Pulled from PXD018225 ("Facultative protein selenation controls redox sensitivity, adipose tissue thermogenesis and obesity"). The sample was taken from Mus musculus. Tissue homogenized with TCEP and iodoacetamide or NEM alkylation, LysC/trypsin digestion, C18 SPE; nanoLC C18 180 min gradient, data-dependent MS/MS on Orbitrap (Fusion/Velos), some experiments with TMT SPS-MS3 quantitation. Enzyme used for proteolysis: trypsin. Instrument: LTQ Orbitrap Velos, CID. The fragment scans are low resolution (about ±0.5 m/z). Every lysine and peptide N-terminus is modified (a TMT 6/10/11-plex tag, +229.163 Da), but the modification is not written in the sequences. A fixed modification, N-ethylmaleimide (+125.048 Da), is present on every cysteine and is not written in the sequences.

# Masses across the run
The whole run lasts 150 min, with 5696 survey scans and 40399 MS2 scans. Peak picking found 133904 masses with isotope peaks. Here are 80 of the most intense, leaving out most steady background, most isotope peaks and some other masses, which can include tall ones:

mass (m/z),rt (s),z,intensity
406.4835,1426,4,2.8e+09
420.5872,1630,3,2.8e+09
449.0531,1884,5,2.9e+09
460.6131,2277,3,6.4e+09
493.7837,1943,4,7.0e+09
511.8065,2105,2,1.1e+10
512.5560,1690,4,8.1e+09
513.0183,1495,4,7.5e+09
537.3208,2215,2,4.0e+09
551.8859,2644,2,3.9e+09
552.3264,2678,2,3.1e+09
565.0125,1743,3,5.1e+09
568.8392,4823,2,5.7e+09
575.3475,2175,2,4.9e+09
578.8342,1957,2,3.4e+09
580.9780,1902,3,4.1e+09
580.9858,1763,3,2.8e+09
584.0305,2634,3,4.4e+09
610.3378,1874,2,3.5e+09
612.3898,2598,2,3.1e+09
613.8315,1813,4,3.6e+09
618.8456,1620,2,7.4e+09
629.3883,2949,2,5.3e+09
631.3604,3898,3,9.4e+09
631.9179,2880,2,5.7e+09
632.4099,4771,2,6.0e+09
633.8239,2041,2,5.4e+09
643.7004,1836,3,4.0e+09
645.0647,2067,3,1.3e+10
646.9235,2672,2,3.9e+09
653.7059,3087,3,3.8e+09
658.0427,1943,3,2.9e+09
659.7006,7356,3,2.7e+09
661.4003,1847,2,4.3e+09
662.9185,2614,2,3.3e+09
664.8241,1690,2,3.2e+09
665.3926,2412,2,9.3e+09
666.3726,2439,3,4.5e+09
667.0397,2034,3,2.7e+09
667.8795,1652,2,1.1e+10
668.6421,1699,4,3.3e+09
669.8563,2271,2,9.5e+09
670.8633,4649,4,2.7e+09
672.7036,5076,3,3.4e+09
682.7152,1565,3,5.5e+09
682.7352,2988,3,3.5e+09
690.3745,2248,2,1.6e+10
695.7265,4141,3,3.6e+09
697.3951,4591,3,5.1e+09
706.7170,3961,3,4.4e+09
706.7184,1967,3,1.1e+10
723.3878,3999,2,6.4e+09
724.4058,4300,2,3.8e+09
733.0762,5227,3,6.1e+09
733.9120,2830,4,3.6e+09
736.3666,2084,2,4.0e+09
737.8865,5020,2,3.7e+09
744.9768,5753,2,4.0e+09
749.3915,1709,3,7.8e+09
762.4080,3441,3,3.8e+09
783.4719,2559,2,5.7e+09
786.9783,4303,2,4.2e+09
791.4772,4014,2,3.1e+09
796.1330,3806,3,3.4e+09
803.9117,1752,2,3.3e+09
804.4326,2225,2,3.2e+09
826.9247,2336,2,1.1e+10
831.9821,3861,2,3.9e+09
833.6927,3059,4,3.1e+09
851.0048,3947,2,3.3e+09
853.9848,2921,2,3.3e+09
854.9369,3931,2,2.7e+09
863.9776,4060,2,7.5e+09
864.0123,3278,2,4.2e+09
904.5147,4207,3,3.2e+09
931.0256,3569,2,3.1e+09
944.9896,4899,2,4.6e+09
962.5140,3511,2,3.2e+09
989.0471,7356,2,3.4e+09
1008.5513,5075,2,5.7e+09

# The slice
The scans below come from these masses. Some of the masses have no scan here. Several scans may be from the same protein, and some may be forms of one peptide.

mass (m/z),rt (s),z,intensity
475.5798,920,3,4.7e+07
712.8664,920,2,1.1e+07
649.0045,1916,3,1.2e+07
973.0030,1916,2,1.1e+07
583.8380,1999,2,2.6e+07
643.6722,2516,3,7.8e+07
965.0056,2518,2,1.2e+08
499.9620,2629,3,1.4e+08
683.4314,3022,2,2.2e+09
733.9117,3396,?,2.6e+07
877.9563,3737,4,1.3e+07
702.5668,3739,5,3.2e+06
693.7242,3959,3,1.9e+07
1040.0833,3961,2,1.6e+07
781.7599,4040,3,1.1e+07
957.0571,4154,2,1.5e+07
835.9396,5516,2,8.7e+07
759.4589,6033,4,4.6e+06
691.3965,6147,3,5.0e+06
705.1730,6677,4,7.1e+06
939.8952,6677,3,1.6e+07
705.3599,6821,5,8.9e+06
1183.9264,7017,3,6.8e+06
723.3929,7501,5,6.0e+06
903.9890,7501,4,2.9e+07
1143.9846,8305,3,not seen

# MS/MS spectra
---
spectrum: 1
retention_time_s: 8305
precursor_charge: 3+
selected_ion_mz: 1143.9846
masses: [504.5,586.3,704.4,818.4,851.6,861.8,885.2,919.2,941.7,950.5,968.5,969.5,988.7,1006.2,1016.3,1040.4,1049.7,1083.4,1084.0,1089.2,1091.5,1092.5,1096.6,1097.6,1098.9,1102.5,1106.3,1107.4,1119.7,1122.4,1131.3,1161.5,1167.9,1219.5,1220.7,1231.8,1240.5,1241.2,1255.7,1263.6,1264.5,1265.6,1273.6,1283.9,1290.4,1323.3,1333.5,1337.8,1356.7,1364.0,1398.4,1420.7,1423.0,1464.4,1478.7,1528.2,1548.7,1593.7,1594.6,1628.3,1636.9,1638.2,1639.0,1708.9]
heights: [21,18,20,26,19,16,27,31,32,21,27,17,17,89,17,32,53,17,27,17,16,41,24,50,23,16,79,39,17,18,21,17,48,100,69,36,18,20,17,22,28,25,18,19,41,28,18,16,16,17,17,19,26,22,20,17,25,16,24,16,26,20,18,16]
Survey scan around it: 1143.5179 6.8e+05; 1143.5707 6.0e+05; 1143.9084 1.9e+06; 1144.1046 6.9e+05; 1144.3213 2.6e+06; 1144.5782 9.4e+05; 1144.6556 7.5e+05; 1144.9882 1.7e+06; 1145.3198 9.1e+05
Peak assignments: y(4) 704.4 | y(5) +F 851.6 | y(6) +V 950.5 | y(8) +TA 1122.4 | y(9) +P 1219.5 | y(12) +ESL 1548.7 | y(17)^2 1167.9 | y(18)^2 +F 1241.2 | y(21)^2 +SLY 1423.0 | b(3) +NLE 586.3 | b(7) 1096.6 | b(12)^2 941.7 | b(13)^2 +E 1006.2 | b(14)^2 +S 1049.7 | b(15)^2 +L 1106.3 | b(18)^2 +PTA 1240.5 | b(19)^2 +V 1290.4 | b(20)^2 +F 1364.0 | b(23)^2 +SLQ 1528.2 | b(14)-18^2 1040.4 | y(9) 13C 1220.7
Peptide call: NLESLYFSNNKLESLPTAVFSLQK (confidence 99%)
From: Volume-regulated anion channel subunit LRRC8D (Lrrc8d, Q8BGR2)

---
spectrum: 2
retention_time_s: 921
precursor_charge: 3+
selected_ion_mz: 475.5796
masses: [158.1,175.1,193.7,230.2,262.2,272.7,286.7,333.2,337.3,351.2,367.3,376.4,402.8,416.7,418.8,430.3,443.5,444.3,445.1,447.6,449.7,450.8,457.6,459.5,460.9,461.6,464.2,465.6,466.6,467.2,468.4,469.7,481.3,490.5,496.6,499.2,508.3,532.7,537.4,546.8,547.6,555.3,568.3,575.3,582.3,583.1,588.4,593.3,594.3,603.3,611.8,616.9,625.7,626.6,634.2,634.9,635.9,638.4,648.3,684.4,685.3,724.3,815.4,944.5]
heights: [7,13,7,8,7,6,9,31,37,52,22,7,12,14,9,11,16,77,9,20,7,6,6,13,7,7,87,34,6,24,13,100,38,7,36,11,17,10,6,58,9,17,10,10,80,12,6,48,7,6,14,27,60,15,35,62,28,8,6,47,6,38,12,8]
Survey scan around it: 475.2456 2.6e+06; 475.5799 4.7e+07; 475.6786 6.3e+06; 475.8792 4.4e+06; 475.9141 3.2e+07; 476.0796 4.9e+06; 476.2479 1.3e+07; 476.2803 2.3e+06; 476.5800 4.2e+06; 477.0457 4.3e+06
Peak assignments: y(1) +R 175.1 | y(2) +S 262.2 | y(3) +A 333.2 | y(4) +M 464.2 | y(5) +E 593.3 | y(6) +M 724.3 | b(1)^2 +R 193.7 | b(3)^2 +VS 286.7 | b(4)^2 +E 351.2 | b(5)^2 +M 416.7 | b(6)^2 +E 481.3 | b(7)^2 +M 546.8 | b(8)^2 +A 582.3 | b(9)^2 +S 625.7 | b(2)-18 467.2 | b(3)-17 555.3 | b(4)-17 684.4 | b(9)-18^2 616.9 | prec-18^3 469.7 | y(5) 13C 594.3 | b(4)-17 13C 685.3
Peptide call: RVSEMEMASR (confidence 99%)
From: Fibulin-2 (Fbln2, P37889)

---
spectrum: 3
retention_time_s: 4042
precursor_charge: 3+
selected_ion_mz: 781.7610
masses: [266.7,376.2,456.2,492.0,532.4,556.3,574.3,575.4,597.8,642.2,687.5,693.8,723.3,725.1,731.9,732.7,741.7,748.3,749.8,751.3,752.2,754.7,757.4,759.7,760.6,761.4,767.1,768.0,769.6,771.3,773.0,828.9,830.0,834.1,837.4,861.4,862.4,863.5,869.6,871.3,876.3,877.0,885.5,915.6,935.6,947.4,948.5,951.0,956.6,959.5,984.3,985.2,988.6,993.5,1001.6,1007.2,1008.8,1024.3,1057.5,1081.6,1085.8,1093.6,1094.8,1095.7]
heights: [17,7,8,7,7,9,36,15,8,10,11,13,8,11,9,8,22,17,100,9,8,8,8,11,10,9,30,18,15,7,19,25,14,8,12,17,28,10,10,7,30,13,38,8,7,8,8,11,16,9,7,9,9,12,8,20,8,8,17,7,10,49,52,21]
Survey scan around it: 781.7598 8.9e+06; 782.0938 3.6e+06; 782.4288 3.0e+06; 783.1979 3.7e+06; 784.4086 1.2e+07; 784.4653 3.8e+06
Peak assignments: y(1) +K 376.2 | y(2)^2 +R 266.7 | y(13)^2 834.1 | y(14)^2 +G 862.4 | y(16)^2 +GM 956.6 | y(17)^2 +T 1007.2 | b(6) 748.3 | b(9) +IYG 1081.6 | b(11)^2 +MA 642.2 | b(17)^2 984.3 | y(6)-17 915.6 | y(16)-18^2 947.4 | b(10)-18^2 597.8 | b(13)^2 or y(11)^2 741.7 | y(5) or b(7) 861.4
Peptide call: TTGMGAIYGMAQATIDRK (confidence 99%)
From: Sphingosine-1-phosphate lyase 1 (Sgpl1, Q8R0X7)

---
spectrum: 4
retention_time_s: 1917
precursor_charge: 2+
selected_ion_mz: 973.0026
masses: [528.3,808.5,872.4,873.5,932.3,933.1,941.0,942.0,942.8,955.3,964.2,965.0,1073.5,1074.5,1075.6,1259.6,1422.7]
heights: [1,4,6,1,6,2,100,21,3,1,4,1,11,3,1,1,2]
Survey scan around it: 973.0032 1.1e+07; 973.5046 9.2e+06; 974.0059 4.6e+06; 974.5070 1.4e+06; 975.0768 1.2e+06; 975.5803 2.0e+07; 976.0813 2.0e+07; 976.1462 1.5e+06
Peak assignments: y(4) 872.4 | b(3) +GLQ 528.3 | b(8) 1073.5 | b(9) +W 1259.6 | b(10) +Y 1422.7 | prec-18^2 964.2 | y(4) 13C 873.5
Peptide call: GLQTQNSDWYM[Oxidation]K (confidence 90%)
From: Ras GTPase-activating-like protein IQGAP1 (Iqgap1, Q9JKF1)

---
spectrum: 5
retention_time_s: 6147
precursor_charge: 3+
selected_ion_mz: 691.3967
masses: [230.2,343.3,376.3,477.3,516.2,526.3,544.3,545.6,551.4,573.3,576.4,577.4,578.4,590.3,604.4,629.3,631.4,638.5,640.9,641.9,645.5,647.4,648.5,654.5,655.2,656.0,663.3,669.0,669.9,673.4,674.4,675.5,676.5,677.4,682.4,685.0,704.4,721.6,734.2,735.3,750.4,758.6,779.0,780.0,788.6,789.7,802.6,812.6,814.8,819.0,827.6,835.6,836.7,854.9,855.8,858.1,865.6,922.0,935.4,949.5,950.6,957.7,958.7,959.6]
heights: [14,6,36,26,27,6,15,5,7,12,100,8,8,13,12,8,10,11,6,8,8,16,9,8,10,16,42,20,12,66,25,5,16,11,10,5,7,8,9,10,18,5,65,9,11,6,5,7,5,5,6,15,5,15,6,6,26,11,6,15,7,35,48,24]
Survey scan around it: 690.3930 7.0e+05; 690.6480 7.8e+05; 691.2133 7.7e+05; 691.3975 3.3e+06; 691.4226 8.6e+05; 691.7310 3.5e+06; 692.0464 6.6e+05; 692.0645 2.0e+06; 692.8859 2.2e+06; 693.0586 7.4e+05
Peak assignments: y(3) +LCR 516.2 | y(4) +D 631.4 | y(6)^2 +IK 551.4 | y(9)^2 +PGI 685.0 | y(10)^2 +M 750.4 | y(11)^2 +E 814.8 | y(12)^2 +T 865.6 | b(1) +I 343.3 | b(3) +TE 573.3 | b(4) +M 704.4 | b(9)^2 721.6 | b(10)^2 +D 779.0 | b(11)^2 +L 835.6 | b(12)^2 +C 949.5 | b(7)-18^2 477.3
Peptide call: ITEMPGIIKDLCR (confidence 99%)
From: DnaJ heat shock protein family (Hsp40) member C13 (Dnajc13, D4AFX7)

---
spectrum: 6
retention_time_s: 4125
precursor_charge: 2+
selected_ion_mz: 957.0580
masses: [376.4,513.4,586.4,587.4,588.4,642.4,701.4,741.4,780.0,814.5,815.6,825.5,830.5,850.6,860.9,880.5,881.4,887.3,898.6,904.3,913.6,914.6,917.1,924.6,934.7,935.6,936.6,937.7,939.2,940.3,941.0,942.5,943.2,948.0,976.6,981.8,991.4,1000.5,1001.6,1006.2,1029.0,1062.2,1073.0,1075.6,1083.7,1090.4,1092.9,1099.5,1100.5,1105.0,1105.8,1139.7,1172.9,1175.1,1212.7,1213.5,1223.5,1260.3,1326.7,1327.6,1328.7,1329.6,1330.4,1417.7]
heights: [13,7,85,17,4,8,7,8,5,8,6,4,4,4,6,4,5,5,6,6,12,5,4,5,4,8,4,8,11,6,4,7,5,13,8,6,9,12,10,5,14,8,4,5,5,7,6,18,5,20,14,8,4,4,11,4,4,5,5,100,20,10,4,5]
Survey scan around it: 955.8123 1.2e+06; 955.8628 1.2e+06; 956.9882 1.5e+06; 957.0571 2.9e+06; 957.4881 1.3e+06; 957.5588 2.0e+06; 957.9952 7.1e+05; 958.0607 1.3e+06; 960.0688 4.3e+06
Peak assignments: y(1) +K 376.4 | y(3) +PL 586.4 | y(4) +D 701.4 | y(5) +L 814.5 | y(6) +V 913.6 | y(8) +GI 1083.7 | y(10) +EN 1326.7 | b(5) 830.5 | b(6) +G 887.3 | b(7) +I 1000.5 | b(8) +V 1099.5 | b(9) +L 1212.7 | b(10) +D 1327.6 | prec-18^2 948.0 | y(6) 13C 914.6 | b(8) 13C 1100.5 | b(9) 13C 1213.5 | b(10) 13C 1328.7
Peptide call: EVEENGIVLDPLK (confidence 99%)
From: Ceramide transfer protein (Cert1, Q9EQG9)

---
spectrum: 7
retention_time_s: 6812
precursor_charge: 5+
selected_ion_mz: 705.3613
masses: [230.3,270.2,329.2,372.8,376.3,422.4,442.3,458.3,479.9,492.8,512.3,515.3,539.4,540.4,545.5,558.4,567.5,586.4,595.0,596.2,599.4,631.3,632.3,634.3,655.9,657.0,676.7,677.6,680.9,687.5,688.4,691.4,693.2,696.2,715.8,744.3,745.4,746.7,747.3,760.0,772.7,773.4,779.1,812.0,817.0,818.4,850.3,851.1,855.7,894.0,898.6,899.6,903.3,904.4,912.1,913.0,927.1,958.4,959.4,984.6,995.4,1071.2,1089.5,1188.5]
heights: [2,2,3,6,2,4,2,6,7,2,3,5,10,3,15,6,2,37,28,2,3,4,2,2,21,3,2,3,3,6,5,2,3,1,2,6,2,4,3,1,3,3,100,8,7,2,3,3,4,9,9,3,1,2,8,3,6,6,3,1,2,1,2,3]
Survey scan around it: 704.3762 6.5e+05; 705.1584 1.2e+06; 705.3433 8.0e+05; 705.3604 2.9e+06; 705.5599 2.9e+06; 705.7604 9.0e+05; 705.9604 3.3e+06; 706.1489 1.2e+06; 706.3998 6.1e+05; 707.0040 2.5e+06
Peak assignments: y(4) 442.3 | y(5) +P 539.4 | y(8) +SDY 904.4 | y(15)^2 912.1 | y(18)^3 +PGK 779.1 | y(19)^3 +V 812.0 | y(21)^3 +DM 894.0 | b(5) 631.3 | b(6) +I 744.3 | b(8) +VD 958.4 | b(9) +M 1089.5 | b(9)^2 545.5 | b(10) +V 1188.5 | b(10)^2 595.0 | b(14)^2 898.6 | y(5) 13C 540.4 | b(5) 13C 632.3 | b(6) 13C 745.4 | b(8) 13C 959.4
Peptide call: SGDAAIVDMVPGKPMCVESFSDYPPLGR as its M+1 isotope (confidence 99%)
From: Elongation factor 1-alpha 1 (Eef1a1, P10126)

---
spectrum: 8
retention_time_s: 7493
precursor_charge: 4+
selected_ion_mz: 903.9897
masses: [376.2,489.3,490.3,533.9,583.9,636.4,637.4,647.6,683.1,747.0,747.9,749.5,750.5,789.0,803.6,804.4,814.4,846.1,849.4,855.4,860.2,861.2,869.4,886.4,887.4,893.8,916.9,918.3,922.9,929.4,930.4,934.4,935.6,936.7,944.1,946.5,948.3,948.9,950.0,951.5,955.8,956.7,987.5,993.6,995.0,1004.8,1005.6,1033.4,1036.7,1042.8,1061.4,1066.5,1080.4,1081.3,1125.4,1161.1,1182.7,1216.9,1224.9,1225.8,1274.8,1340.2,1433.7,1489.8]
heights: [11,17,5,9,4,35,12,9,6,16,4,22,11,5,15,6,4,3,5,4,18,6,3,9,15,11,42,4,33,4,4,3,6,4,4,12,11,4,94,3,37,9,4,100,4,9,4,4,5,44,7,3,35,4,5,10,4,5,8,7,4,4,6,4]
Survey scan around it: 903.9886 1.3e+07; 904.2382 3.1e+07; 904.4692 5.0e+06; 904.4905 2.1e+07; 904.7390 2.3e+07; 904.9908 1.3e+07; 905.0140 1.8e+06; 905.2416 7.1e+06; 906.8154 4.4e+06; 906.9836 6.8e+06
Peak assignments: y(1) +K 376.2 | y(2) +L 489.3 | y(3) +F 636.4 | y(4) +L 749.5 | y(6) +SV 935.6 | y(14)^2 948.3 | y(15)^2 +L 1004.8 | y(16)^2 +I 1061.4 | y(17)^2 +Q 1125.4 | y(18)^2 +A 1161.1 | y(19)^2 +Q 1224.9 | b(4) 814.4 | b(5) +D 929.4 | b(6) +H 1066.5 | b(6)^2 533.9 | b(8)^2 +VQ 647.6 | b(10)^2 +AQ 747.0 | b(11)^2 +I 803.6 | b(12)^2 +L 860.2 | b(20)^3 893.8 | b(21)^3 +S 922.9 | b(22)^3 +V 955.8 | b(23)^3 +L 993.6 | y(2) 13C 490.3 | y(3) 13C 637.4 | y(4) 13C 750.5 | y(6) 13C 936.7
Peptide call: QVCEDHVQAQILPFREDSLDSVLFLK (confidence 99%)
From: Cullin-4A (Cul4a, Q3TCH7)

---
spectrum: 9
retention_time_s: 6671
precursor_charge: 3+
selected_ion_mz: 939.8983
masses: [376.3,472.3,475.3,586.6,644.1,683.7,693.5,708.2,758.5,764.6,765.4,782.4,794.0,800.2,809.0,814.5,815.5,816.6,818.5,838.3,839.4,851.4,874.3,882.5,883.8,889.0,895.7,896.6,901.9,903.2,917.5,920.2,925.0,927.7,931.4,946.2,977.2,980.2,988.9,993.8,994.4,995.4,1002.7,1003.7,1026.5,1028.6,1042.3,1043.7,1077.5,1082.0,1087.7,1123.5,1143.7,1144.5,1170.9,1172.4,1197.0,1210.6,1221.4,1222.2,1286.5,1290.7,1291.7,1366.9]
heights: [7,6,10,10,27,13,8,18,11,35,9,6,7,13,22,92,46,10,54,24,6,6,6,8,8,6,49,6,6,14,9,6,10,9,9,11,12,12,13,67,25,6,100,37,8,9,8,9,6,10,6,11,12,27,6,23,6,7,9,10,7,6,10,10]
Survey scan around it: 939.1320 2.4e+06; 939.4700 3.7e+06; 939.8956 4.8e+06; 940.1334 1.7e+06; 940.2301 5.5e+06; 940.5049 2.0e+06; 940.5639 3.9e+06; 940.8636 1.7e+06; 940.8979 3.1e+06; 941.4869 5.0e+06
Peak assignments: y(1) +K 376.3 | y(2) +V 475.3 | y(5) +PLE 814.5 | y(6) +L 927.7 | y(7) +T 1028.6 | y(8) +D 1143.7 | y(9) +F 1290.7 | b(5)^2 472.3 | b(7)^2 +VE 586.6 | b(8)^2 +D 644.1 | b(9)^2 +Q 708.2 | b(10)^2 +L 764.6 | b(11)^2 +F 838.3 | b(12)^2 +D 895.7 | b(13)^2 +T 946.2 | b(14)^2 +L 1002.7 | b(17)^2 +PLE 1172.4 | b(18)^2 +V 1222.2 | y(10)-18^2 693.5 | b(14)-18^2 993.8 | b(15)-18^2 1042.3 | y(5) 13C 815.5
Peptide call: KSGLVVEDQLFDTLPLEVK (confidence 99%)
From: Volume-regulated anion channel subunit LRRC8D (Lrrc8d, Q8BGR2)

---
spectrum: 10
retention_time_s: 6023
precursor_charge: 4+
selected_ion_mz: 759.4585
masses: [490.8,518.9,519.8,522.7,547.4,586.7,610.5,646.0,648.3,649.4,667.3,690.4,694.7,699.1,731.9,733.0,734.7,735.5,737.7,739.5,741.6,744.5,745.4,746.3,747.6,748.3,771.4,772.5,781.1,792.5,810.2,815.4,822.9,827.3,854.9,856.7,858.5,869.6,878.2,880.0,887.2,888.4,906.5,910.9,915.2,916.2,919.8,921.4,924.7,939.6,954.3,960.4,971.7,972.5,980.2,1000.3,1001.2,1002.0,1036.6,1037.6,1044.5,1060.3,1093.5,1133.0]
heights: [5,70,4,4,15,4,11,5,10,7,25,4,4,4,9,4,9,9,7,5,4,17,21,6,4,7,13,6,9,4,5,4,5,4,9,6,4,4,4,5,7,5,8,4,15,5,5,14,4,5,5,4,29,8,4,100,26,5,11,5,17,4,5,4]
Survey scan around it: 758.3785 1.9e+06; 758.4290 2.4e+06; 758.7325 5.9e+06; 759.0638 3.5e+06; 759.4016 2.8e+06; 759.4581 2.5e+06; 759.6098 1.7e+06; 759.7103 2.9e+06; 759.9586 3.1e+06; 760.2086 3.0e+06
Peak assignments: y(5) 771.4 | y(7) +PA 939.6 | y(8) +P 1036.6 | y(8)^2 518.9 | y(18)^3 648.3 | b(16)^2 915.2 | b(18)^2 +LG 1000.3 | y(9)^2 or b(8)^2 547.4 | y(18)^2 or b(17)^2 971.7 | y(5) 13C 772.5 | y(8) 13C 1037.6
Peptide call: VTPWPVALPRPTAAAALGPPAPVQAK (confidence 90%)
From: Fibulin-2 (Fbln2, P37889)

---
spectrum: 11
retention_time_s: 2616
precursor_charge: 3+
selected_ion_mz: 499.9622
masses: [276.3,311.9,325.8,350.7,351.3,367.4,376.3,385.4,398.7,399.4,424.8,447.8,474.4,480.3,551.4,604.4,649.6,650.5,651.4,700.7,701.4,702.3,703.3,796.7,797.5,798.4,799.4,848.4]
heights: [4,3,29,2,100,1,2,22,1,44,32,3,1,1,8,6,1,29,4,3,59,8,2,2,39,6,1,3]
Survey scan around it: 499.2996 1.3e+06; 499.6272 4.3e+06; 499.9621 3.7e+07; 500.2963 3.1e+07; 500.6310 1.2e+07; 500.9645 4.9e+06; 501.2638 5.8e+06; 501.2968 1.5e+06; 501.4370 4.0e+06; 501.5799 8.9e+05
Peak assignments: y(1) +K 376.3 | y(2) +C 604.4 | y(3) +P 701.4 | y(3)^2 351.3 | y(4) +F 848.4 | y(4)^2 424.8 | b(3) +HIA 551.4 | b(3)^2 276.3 | b(4) +V 650.5 | b(4)^2 325.8 | b(5) +F 797.5 | b(5)^2 399.4 | b(6)^2 +P 447.8 | b(4) 13C 651.4 | y(3) 13C 702.3 | b(5) 13C 798.4
Peptide call: HIAVFPCK (confidence 99%)
From: Eukaryotic translation initiation factor 5B (Eif5b, Q05D44)

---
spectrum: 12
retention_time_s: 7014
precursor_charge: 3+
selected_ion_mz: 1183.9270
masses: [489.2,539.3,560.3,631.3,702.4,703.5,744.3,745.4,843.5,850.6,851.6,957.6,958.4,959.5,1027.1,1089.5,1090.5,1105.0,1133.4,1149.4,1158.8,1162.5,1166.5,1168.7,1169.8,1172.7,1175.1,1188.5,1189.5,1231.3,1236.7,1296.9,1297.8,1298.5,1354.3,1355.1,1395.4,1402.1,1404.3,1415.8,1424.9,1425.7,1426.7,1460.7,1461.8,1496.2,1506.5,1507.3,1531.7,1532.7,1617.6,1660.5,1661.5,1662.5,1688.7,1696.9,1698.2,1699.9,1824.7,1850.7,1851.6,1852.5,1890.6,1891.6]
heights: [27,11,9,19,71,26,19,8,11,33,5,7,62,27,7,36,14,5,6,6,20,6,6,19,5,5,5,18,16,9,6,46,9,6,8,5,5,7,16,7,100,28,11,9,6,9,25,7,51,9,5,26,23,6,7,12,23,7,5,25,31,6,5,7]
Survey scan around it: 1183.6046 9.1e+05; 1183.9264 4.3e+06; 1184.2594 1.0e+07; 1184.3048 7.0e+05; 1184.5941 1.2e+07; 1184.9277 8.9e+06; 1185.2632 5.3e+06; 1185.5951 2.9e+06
Peak assignments: y(5) 539.3 | y(6) +Y 702.4 | y(10) 1166.5 | y(15) 1850.7 | y(16)^2 +K 1105.0 | y(19)^2 +VPG 1231.3 | y(20)^2 +M 1296.9 | y(21)^2 +D 1354.3 | y(23)^2 +IV 1460.7 | y(24)^2 +A 1496.2 | y(25)^2 +A 1531.7 | y(27)^2 +GD 1617.6 | b(3) +SGD 489.2 | b(4) +A 560.3 | b(5) +A 631.3 | b(6) +I 744.3 | b(7) +V 843.5 | b(8) +D 958.4 | b(9) +M 1089.5 | b(10) +V 1188.5 | b(13) +PGK 1699.9 | b(13)^2 850.6 | b(22)^2 1424.9 | b(23)^2 +Y 1506.5 | y(10)-17 1149.4 | y(18)-18^2 1172.7 | b(22)-18^2 1415.8 | y(6) 13C 703.5 | b(6) 13C 745.4 | b(8) 13C 959.5 | b(9) 13C 1090.5 | b(10) 13C 1189.5 | y(15) 13C 1851.6
Peptide call: SGDAAIVDMVPGKPMCVESFS[Formyl]DYPPLGR (confidence 45%); alternatively SGDAAIVDMVPGKPMCVES[Formyl]FSDYPPLGR (confidence 40%); alternatively something unlisted (confidence 15%)
From: Elongation factor 1-alpha 1 (Eef1a1, P10126)

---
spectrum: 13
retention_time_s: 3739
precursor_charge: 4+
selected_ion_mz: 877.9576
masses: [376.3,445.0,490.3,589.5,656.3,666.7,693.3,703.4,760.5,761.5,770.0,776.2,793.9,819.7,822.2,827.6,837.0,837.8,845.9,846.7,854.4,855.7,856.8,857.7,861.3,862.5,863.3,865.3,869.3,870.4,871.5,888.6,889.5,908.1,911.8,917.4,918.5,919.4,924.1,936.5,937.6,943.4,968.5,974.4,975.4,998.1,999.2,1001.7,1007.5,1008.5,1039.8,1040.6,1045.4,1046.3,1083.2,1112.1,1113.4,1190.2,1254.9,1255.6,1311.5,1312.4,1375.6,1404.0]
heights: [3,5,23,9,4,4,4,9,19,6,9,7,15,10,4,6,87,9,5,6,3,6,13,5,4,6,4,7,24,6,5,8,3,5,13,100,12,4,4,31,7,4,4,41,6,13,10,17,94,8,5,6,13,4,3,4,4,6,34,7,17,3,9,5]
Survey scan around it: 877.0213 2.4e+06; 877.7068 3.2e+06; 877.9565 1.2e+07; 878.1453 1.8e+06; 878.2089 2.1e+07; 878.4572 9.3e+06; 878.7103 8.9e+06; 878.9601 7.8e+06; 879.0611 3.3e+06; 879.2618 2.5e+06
Peak assignments: y(1) +K 376.3 | y(2) +N 490.3 | y(3) +V 589.5 | y(4) +N 703.4 | y(5) +G 760.5 | y(6) +Q 888.6 | y(7) +I 1001.7 | b(12)^2 862.5 | b(18)^2 1190.2 | b(18)^3 793.9 | b(19)^2 +E 1254.9 | b(19)^3 837.0 | b(20)^2 +I 1311.5 | b(21)^2 +Q 1375.6 | b(21)^3 917.4 | b(22)^2 +G 1404.0 | b(22)^3 936.5 | b(23)^3 +N 974.4 | b(24)^3 +V 1007.5 | b(25)^3 +N 1045.4 | y(5) 13C 761.5 | y(6) 13C 889.5
Peptide call: TENSDRERDVYEELLTQAEIQGNVNK (confidence 99%)
From: Ras GTPase-activating-like protein IQGAP1 (Iqgap1, Q9JKF1)

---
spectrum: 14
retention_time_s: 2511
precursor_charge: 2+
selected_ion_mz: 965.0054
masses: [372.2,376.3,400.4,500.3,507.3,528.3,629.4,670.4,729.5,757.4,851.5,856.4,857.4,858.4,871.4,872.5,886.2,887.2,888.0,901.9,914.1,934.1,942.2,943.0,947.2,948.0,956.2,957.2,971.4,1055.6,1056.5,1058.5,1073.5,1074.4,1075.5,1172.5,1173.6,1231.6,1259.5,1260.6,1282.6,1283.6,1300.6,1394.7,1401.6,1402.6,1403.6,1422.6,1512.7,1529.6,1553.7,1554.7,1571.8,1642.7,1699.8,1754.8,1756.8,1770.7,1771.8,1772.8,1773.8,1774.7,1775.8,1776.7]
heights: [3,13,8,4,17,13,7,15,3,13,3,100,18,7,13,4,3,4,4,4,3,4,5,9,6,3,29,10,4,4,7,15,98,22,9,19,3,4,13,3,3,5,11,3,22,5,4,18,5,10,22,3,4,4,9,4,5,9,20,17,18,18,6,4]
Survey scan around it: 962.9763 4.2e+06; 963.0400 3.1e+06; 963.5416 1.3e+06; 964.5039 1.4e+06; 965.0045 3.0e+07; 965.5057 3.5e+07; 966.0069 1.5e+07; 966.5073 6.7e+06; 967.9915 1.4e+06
Against scan 4, this peptide measures about 15.99 Da lighter. Recurring here: that scan's b(3), b(8), b(9) and b(10). Shifted by that mass: scan 4's y(4) to 856.4.
Peak assignments: y(1) +K 376.3 | y(2) +M 507.3 | y(3) +Y 670.4 | y(4) +W 856.4 | y(5) +D 971.4 | y(6) +S 1058.5 | y(7) +N 1172.5 | y(8) +Q 1300.6 | y(9) +T 1401.6 | y(10) +Q 1529.6 | y(11) +L 1642.7 | b(2) +GL 400.4 | b(3) +Q 528.3 | b(4) +T 629.4 | b(5) +Q 757.4 | b(6) +N 871.4 | b(8) +SD 1073.5 | b(9) +W 1259.5 | b(10) +Y 1422.6 | b(11) +M 1553.7 | y(8)-18 1282.6 | y(8)-17 1283.6 | y(10)-17 1512.7 | b(8)-18 1055.6 | b(8)-17 1056.5 | a(2) 372.2 | a(3) 500.3 | a(5) 729.5 | a(9) 1231.6 | a(10) 1394.7 | prec-18^2 956.2 | y(4) 13C 857.4 | b(6) 13C 872.5 | b(8) 13C 1074.4 | y(7) 13C 1173.6 | b(9) 13C 1260.6 | y(9) 13C 1402.6 | b(11) 13C 1554.7
Peptide call: GLQTQNSDWYMK (confidence 99%)
From: Ras GTPase-activating-like protein IQGAP1 (Iqgap1, Q9JKF1)

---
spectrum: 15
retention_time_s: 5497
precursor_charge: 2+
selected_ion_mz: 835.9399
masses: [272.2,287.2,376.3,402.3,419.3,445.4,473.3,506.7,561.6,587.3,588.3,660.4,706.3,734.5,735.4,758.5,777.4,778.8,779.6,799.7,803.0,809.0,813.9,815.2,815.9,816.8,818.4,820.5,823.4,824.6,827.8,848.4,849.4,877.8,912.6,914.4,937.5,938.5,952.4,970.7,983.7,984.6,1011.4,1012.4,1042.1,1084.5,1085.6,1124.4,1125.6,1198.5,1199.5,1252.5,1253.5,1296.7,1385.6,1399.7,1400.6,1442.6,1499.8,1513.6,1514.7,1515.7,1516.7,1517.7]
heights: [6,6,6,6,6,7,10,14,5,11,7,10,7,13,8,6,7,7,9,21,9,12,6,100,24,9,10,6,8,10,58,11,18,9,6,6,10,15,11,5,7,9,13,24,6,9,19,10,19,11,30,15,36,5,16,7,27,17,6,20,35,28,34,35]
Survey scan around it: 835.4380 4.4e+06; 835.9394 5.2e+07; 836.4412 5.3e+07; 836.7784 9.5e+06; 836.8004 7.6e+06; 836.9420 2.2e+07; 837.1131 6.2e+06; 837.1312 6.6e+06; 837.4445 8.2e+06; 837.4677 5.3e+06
Peak assignments: y(2) +PR 272.2 | y(3) +F 419.3 | y(5) +LQ 660.4 | y(6) +Y 823.4 | y(7) +N 937.5 | y(8) +F 1084.5 | y(9) +N 1198.5 | b(1) +G 287.2 | b(2) +W 473.3 | b(3) +N 587.3 | b(4) +F 734.5 | b(5) +N 848.4 | b(6) +Y 1011.4 | b(7) +L 1124.4 | b(8) +Q 1252.5 | b(9) +F 1399.7 | y(3)-17 402.3 | a(2) 445.4 | a(4) 706.3 | a(5) 820.5 | prec-17^2 827.8 | b(4) 13C 735.4
Peptide call: GWNFNYLQFPR (confidence 99%)
From: Sphingosine-1-phosphate lyase 1 (Sgpl1, Q8R0X7)

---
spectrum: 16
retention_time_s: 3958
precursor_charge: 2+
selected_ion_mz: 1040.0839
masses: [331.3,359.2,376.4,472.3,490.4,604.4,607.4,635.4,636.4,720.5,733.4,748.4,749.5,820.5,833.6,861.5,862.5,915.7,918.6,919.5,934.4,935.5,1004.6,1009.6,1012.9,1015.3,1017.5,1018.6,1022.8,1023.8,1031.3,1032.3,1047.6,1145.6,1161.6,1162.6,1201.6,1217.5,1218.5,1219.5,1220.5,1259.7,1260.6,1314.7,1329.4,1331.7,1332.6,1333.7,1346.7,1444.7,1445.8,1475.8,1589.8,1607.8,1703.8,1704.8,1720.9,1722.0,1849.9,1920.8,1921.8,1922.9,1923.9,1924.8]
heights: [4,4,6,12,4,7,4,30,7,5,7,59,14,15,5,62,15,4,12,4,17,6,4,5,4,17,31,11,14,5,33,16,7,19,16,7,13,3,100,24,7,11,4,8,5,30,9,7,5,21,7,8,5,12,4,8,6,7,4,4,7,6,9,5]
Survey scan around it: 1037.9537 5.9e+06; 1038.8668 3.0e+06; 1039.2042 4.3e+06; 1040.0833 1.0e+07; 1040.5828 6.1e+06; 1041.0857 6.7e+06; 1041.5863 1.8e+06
Peak assignments: y(1) +K 376.4 | y(2) +N 490.4 | y(3) +N 604.4 | y(4) +E 733.4 | y(5) +S 820.5 | y(6) +N 934.4 | y(7) +L 1047.6 | y(8) +N 1161.6 | y(9) +G 1218.5 | y(10) +I 1331.7 | y(11) +L 1444.7 | y(12) +Y 1607.8 | y(13) +L 1720.9 | b(2) +EL 472.3 | b(3) +Y 635.4 | b(4) +L 748.4 | b(5) +I 861.5 | b(6) +G 918.6 | b(8) +NL 1145.6 | b(9) +N 1259.7 | b(10) +S 1346.7 | b(11) +E 1475.8 | b(13) +NN 1703.8 | y(9)-17 1201.6 | y(10)-17 1314.7 | a(1) 331.3 | a(3) 607.4 | a(4) 720.5 | a(5) 833.6 | a(7) 1004.6 | prec-18^2 1031.3 | b(3) 13C 636.4 | b(4) 13C 749.5 | b(5) 13C 862.5 | b(6) 13C 919.5 | y(6) 13C 935.5 | y(8) 13C 1162.6 | y(9) 13C 1219.5 | b(9) 13C 1260.6 | y(10) 13C 1332.6 | y(11) 13C 1445.8 | y(13) 13C 1722.0
Peptide call: ELYLIGNLNSENNK (confidence 99%)
From: Volume-regulated anion channel subunit LRRC8D (Lrrc8d, Q8BGR2)

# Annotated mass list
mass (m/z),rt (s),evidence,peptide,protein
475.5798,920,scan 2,RVSEMEMASR,Fbln2
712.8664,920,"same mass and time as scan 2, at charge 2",RVSEMEMASR,Fbln2
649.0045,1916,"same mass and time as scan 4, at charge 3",GLQTQNSDWYM[Oxidation]K,Iqgap1
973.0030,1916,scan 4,GLQTQNSDWYM[Oxidation]K,Iqgap1
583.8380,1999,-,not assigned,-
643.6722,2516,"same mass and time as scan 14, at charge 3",GLQTQNSDWYMK,Iqgap1
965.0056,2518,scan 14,GLQTQNSDWYMK,Iqgap1
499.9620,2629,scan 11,HIAVFPCK,Eif5b
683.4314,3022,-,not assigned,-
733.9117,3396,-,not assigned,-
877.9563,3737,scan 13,TENSDRERDVYEELLTQAEIQGNVNK,Iqgap1
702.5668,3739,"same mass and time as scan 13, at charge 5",TENSDRERDVYEELLTQAEIQGNVNK,Iqgap1
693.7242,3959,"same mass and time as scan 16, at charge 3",ELYLIGNLNSENNK,Lrrc8d
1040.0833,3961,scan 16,ELYLIGNLNSENNK,Lrrc8d
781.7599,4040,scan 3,TTGMGAIYGMAQATIDRK,Sgpl1
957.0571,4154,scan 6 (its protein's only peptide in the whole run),EVEENGIVLDPLK,Cert1 (rests on one peptide)
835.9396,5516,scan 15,GWNFNYLQFPR,Sgpl1
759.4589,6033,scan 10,VTPWPVALPRPTAAAALGPPAPVQAK,Fbln2
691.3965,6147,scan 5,ITEMPGIIKDLCR,Dnajc13
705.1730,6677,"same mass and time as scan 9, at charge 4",KSGLVVEDQLFDTLPLEVK,Lrrc8d
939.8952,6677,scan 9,KSGLVVEDQLFDTLPLEVK,Lrrc8d
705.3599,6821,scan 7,SGDAAIVDMVPGKPMCVESFSDYPPLGR as its M+1 isotope,Eef1a1
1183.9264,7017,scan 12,SGDAAIVDMVPGKPMCVESFS[Formyl]DYPPLGR (site uncertain),Eef1a1
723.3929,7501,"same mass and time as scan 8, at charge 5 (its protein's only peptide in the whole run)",QVCEDHVQAQILPFREDSLDSVLFLK,Cul4a (rests on one peptide)
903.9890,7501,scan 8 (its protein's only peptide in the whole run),QVCEDHVQAQILPFREDSLDSVLFLK,Cul4a (rests on one peptide)
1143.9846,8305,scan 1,NLESLYFSNNKLESLPTAVFSLQK,Lrrc8d

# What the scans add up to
- Scans 1, 9 and 16: 3 peptides of Volume-regulated anion channel subunit LRRC8D (Lrrc8d, Q8BGR2). These scans cover residues 565-578, 708-731 and 826-844 of its 859 residues.
- Scans 2 and 10: 2 peptides of Fibulin-2 (Fbln2, P37889). These scans cover residues 238-263 and 566-575 of its 1221 residues.
- Scans 3 and 15: 2 peptides of Sphingosine-1-phosphate lyase 1 (Sgpl1, Q8R0X7). These scans cover residues 471-481 and 519-536 of its 568 residues.
- Scans 4, 13 and 14: 2 peptides of Ras GTPase-activating-like protein IQGAP1 (Iqgap1, Q9JKF1). These scans cover residues 277-302 and 337-348 of its 1657 residues.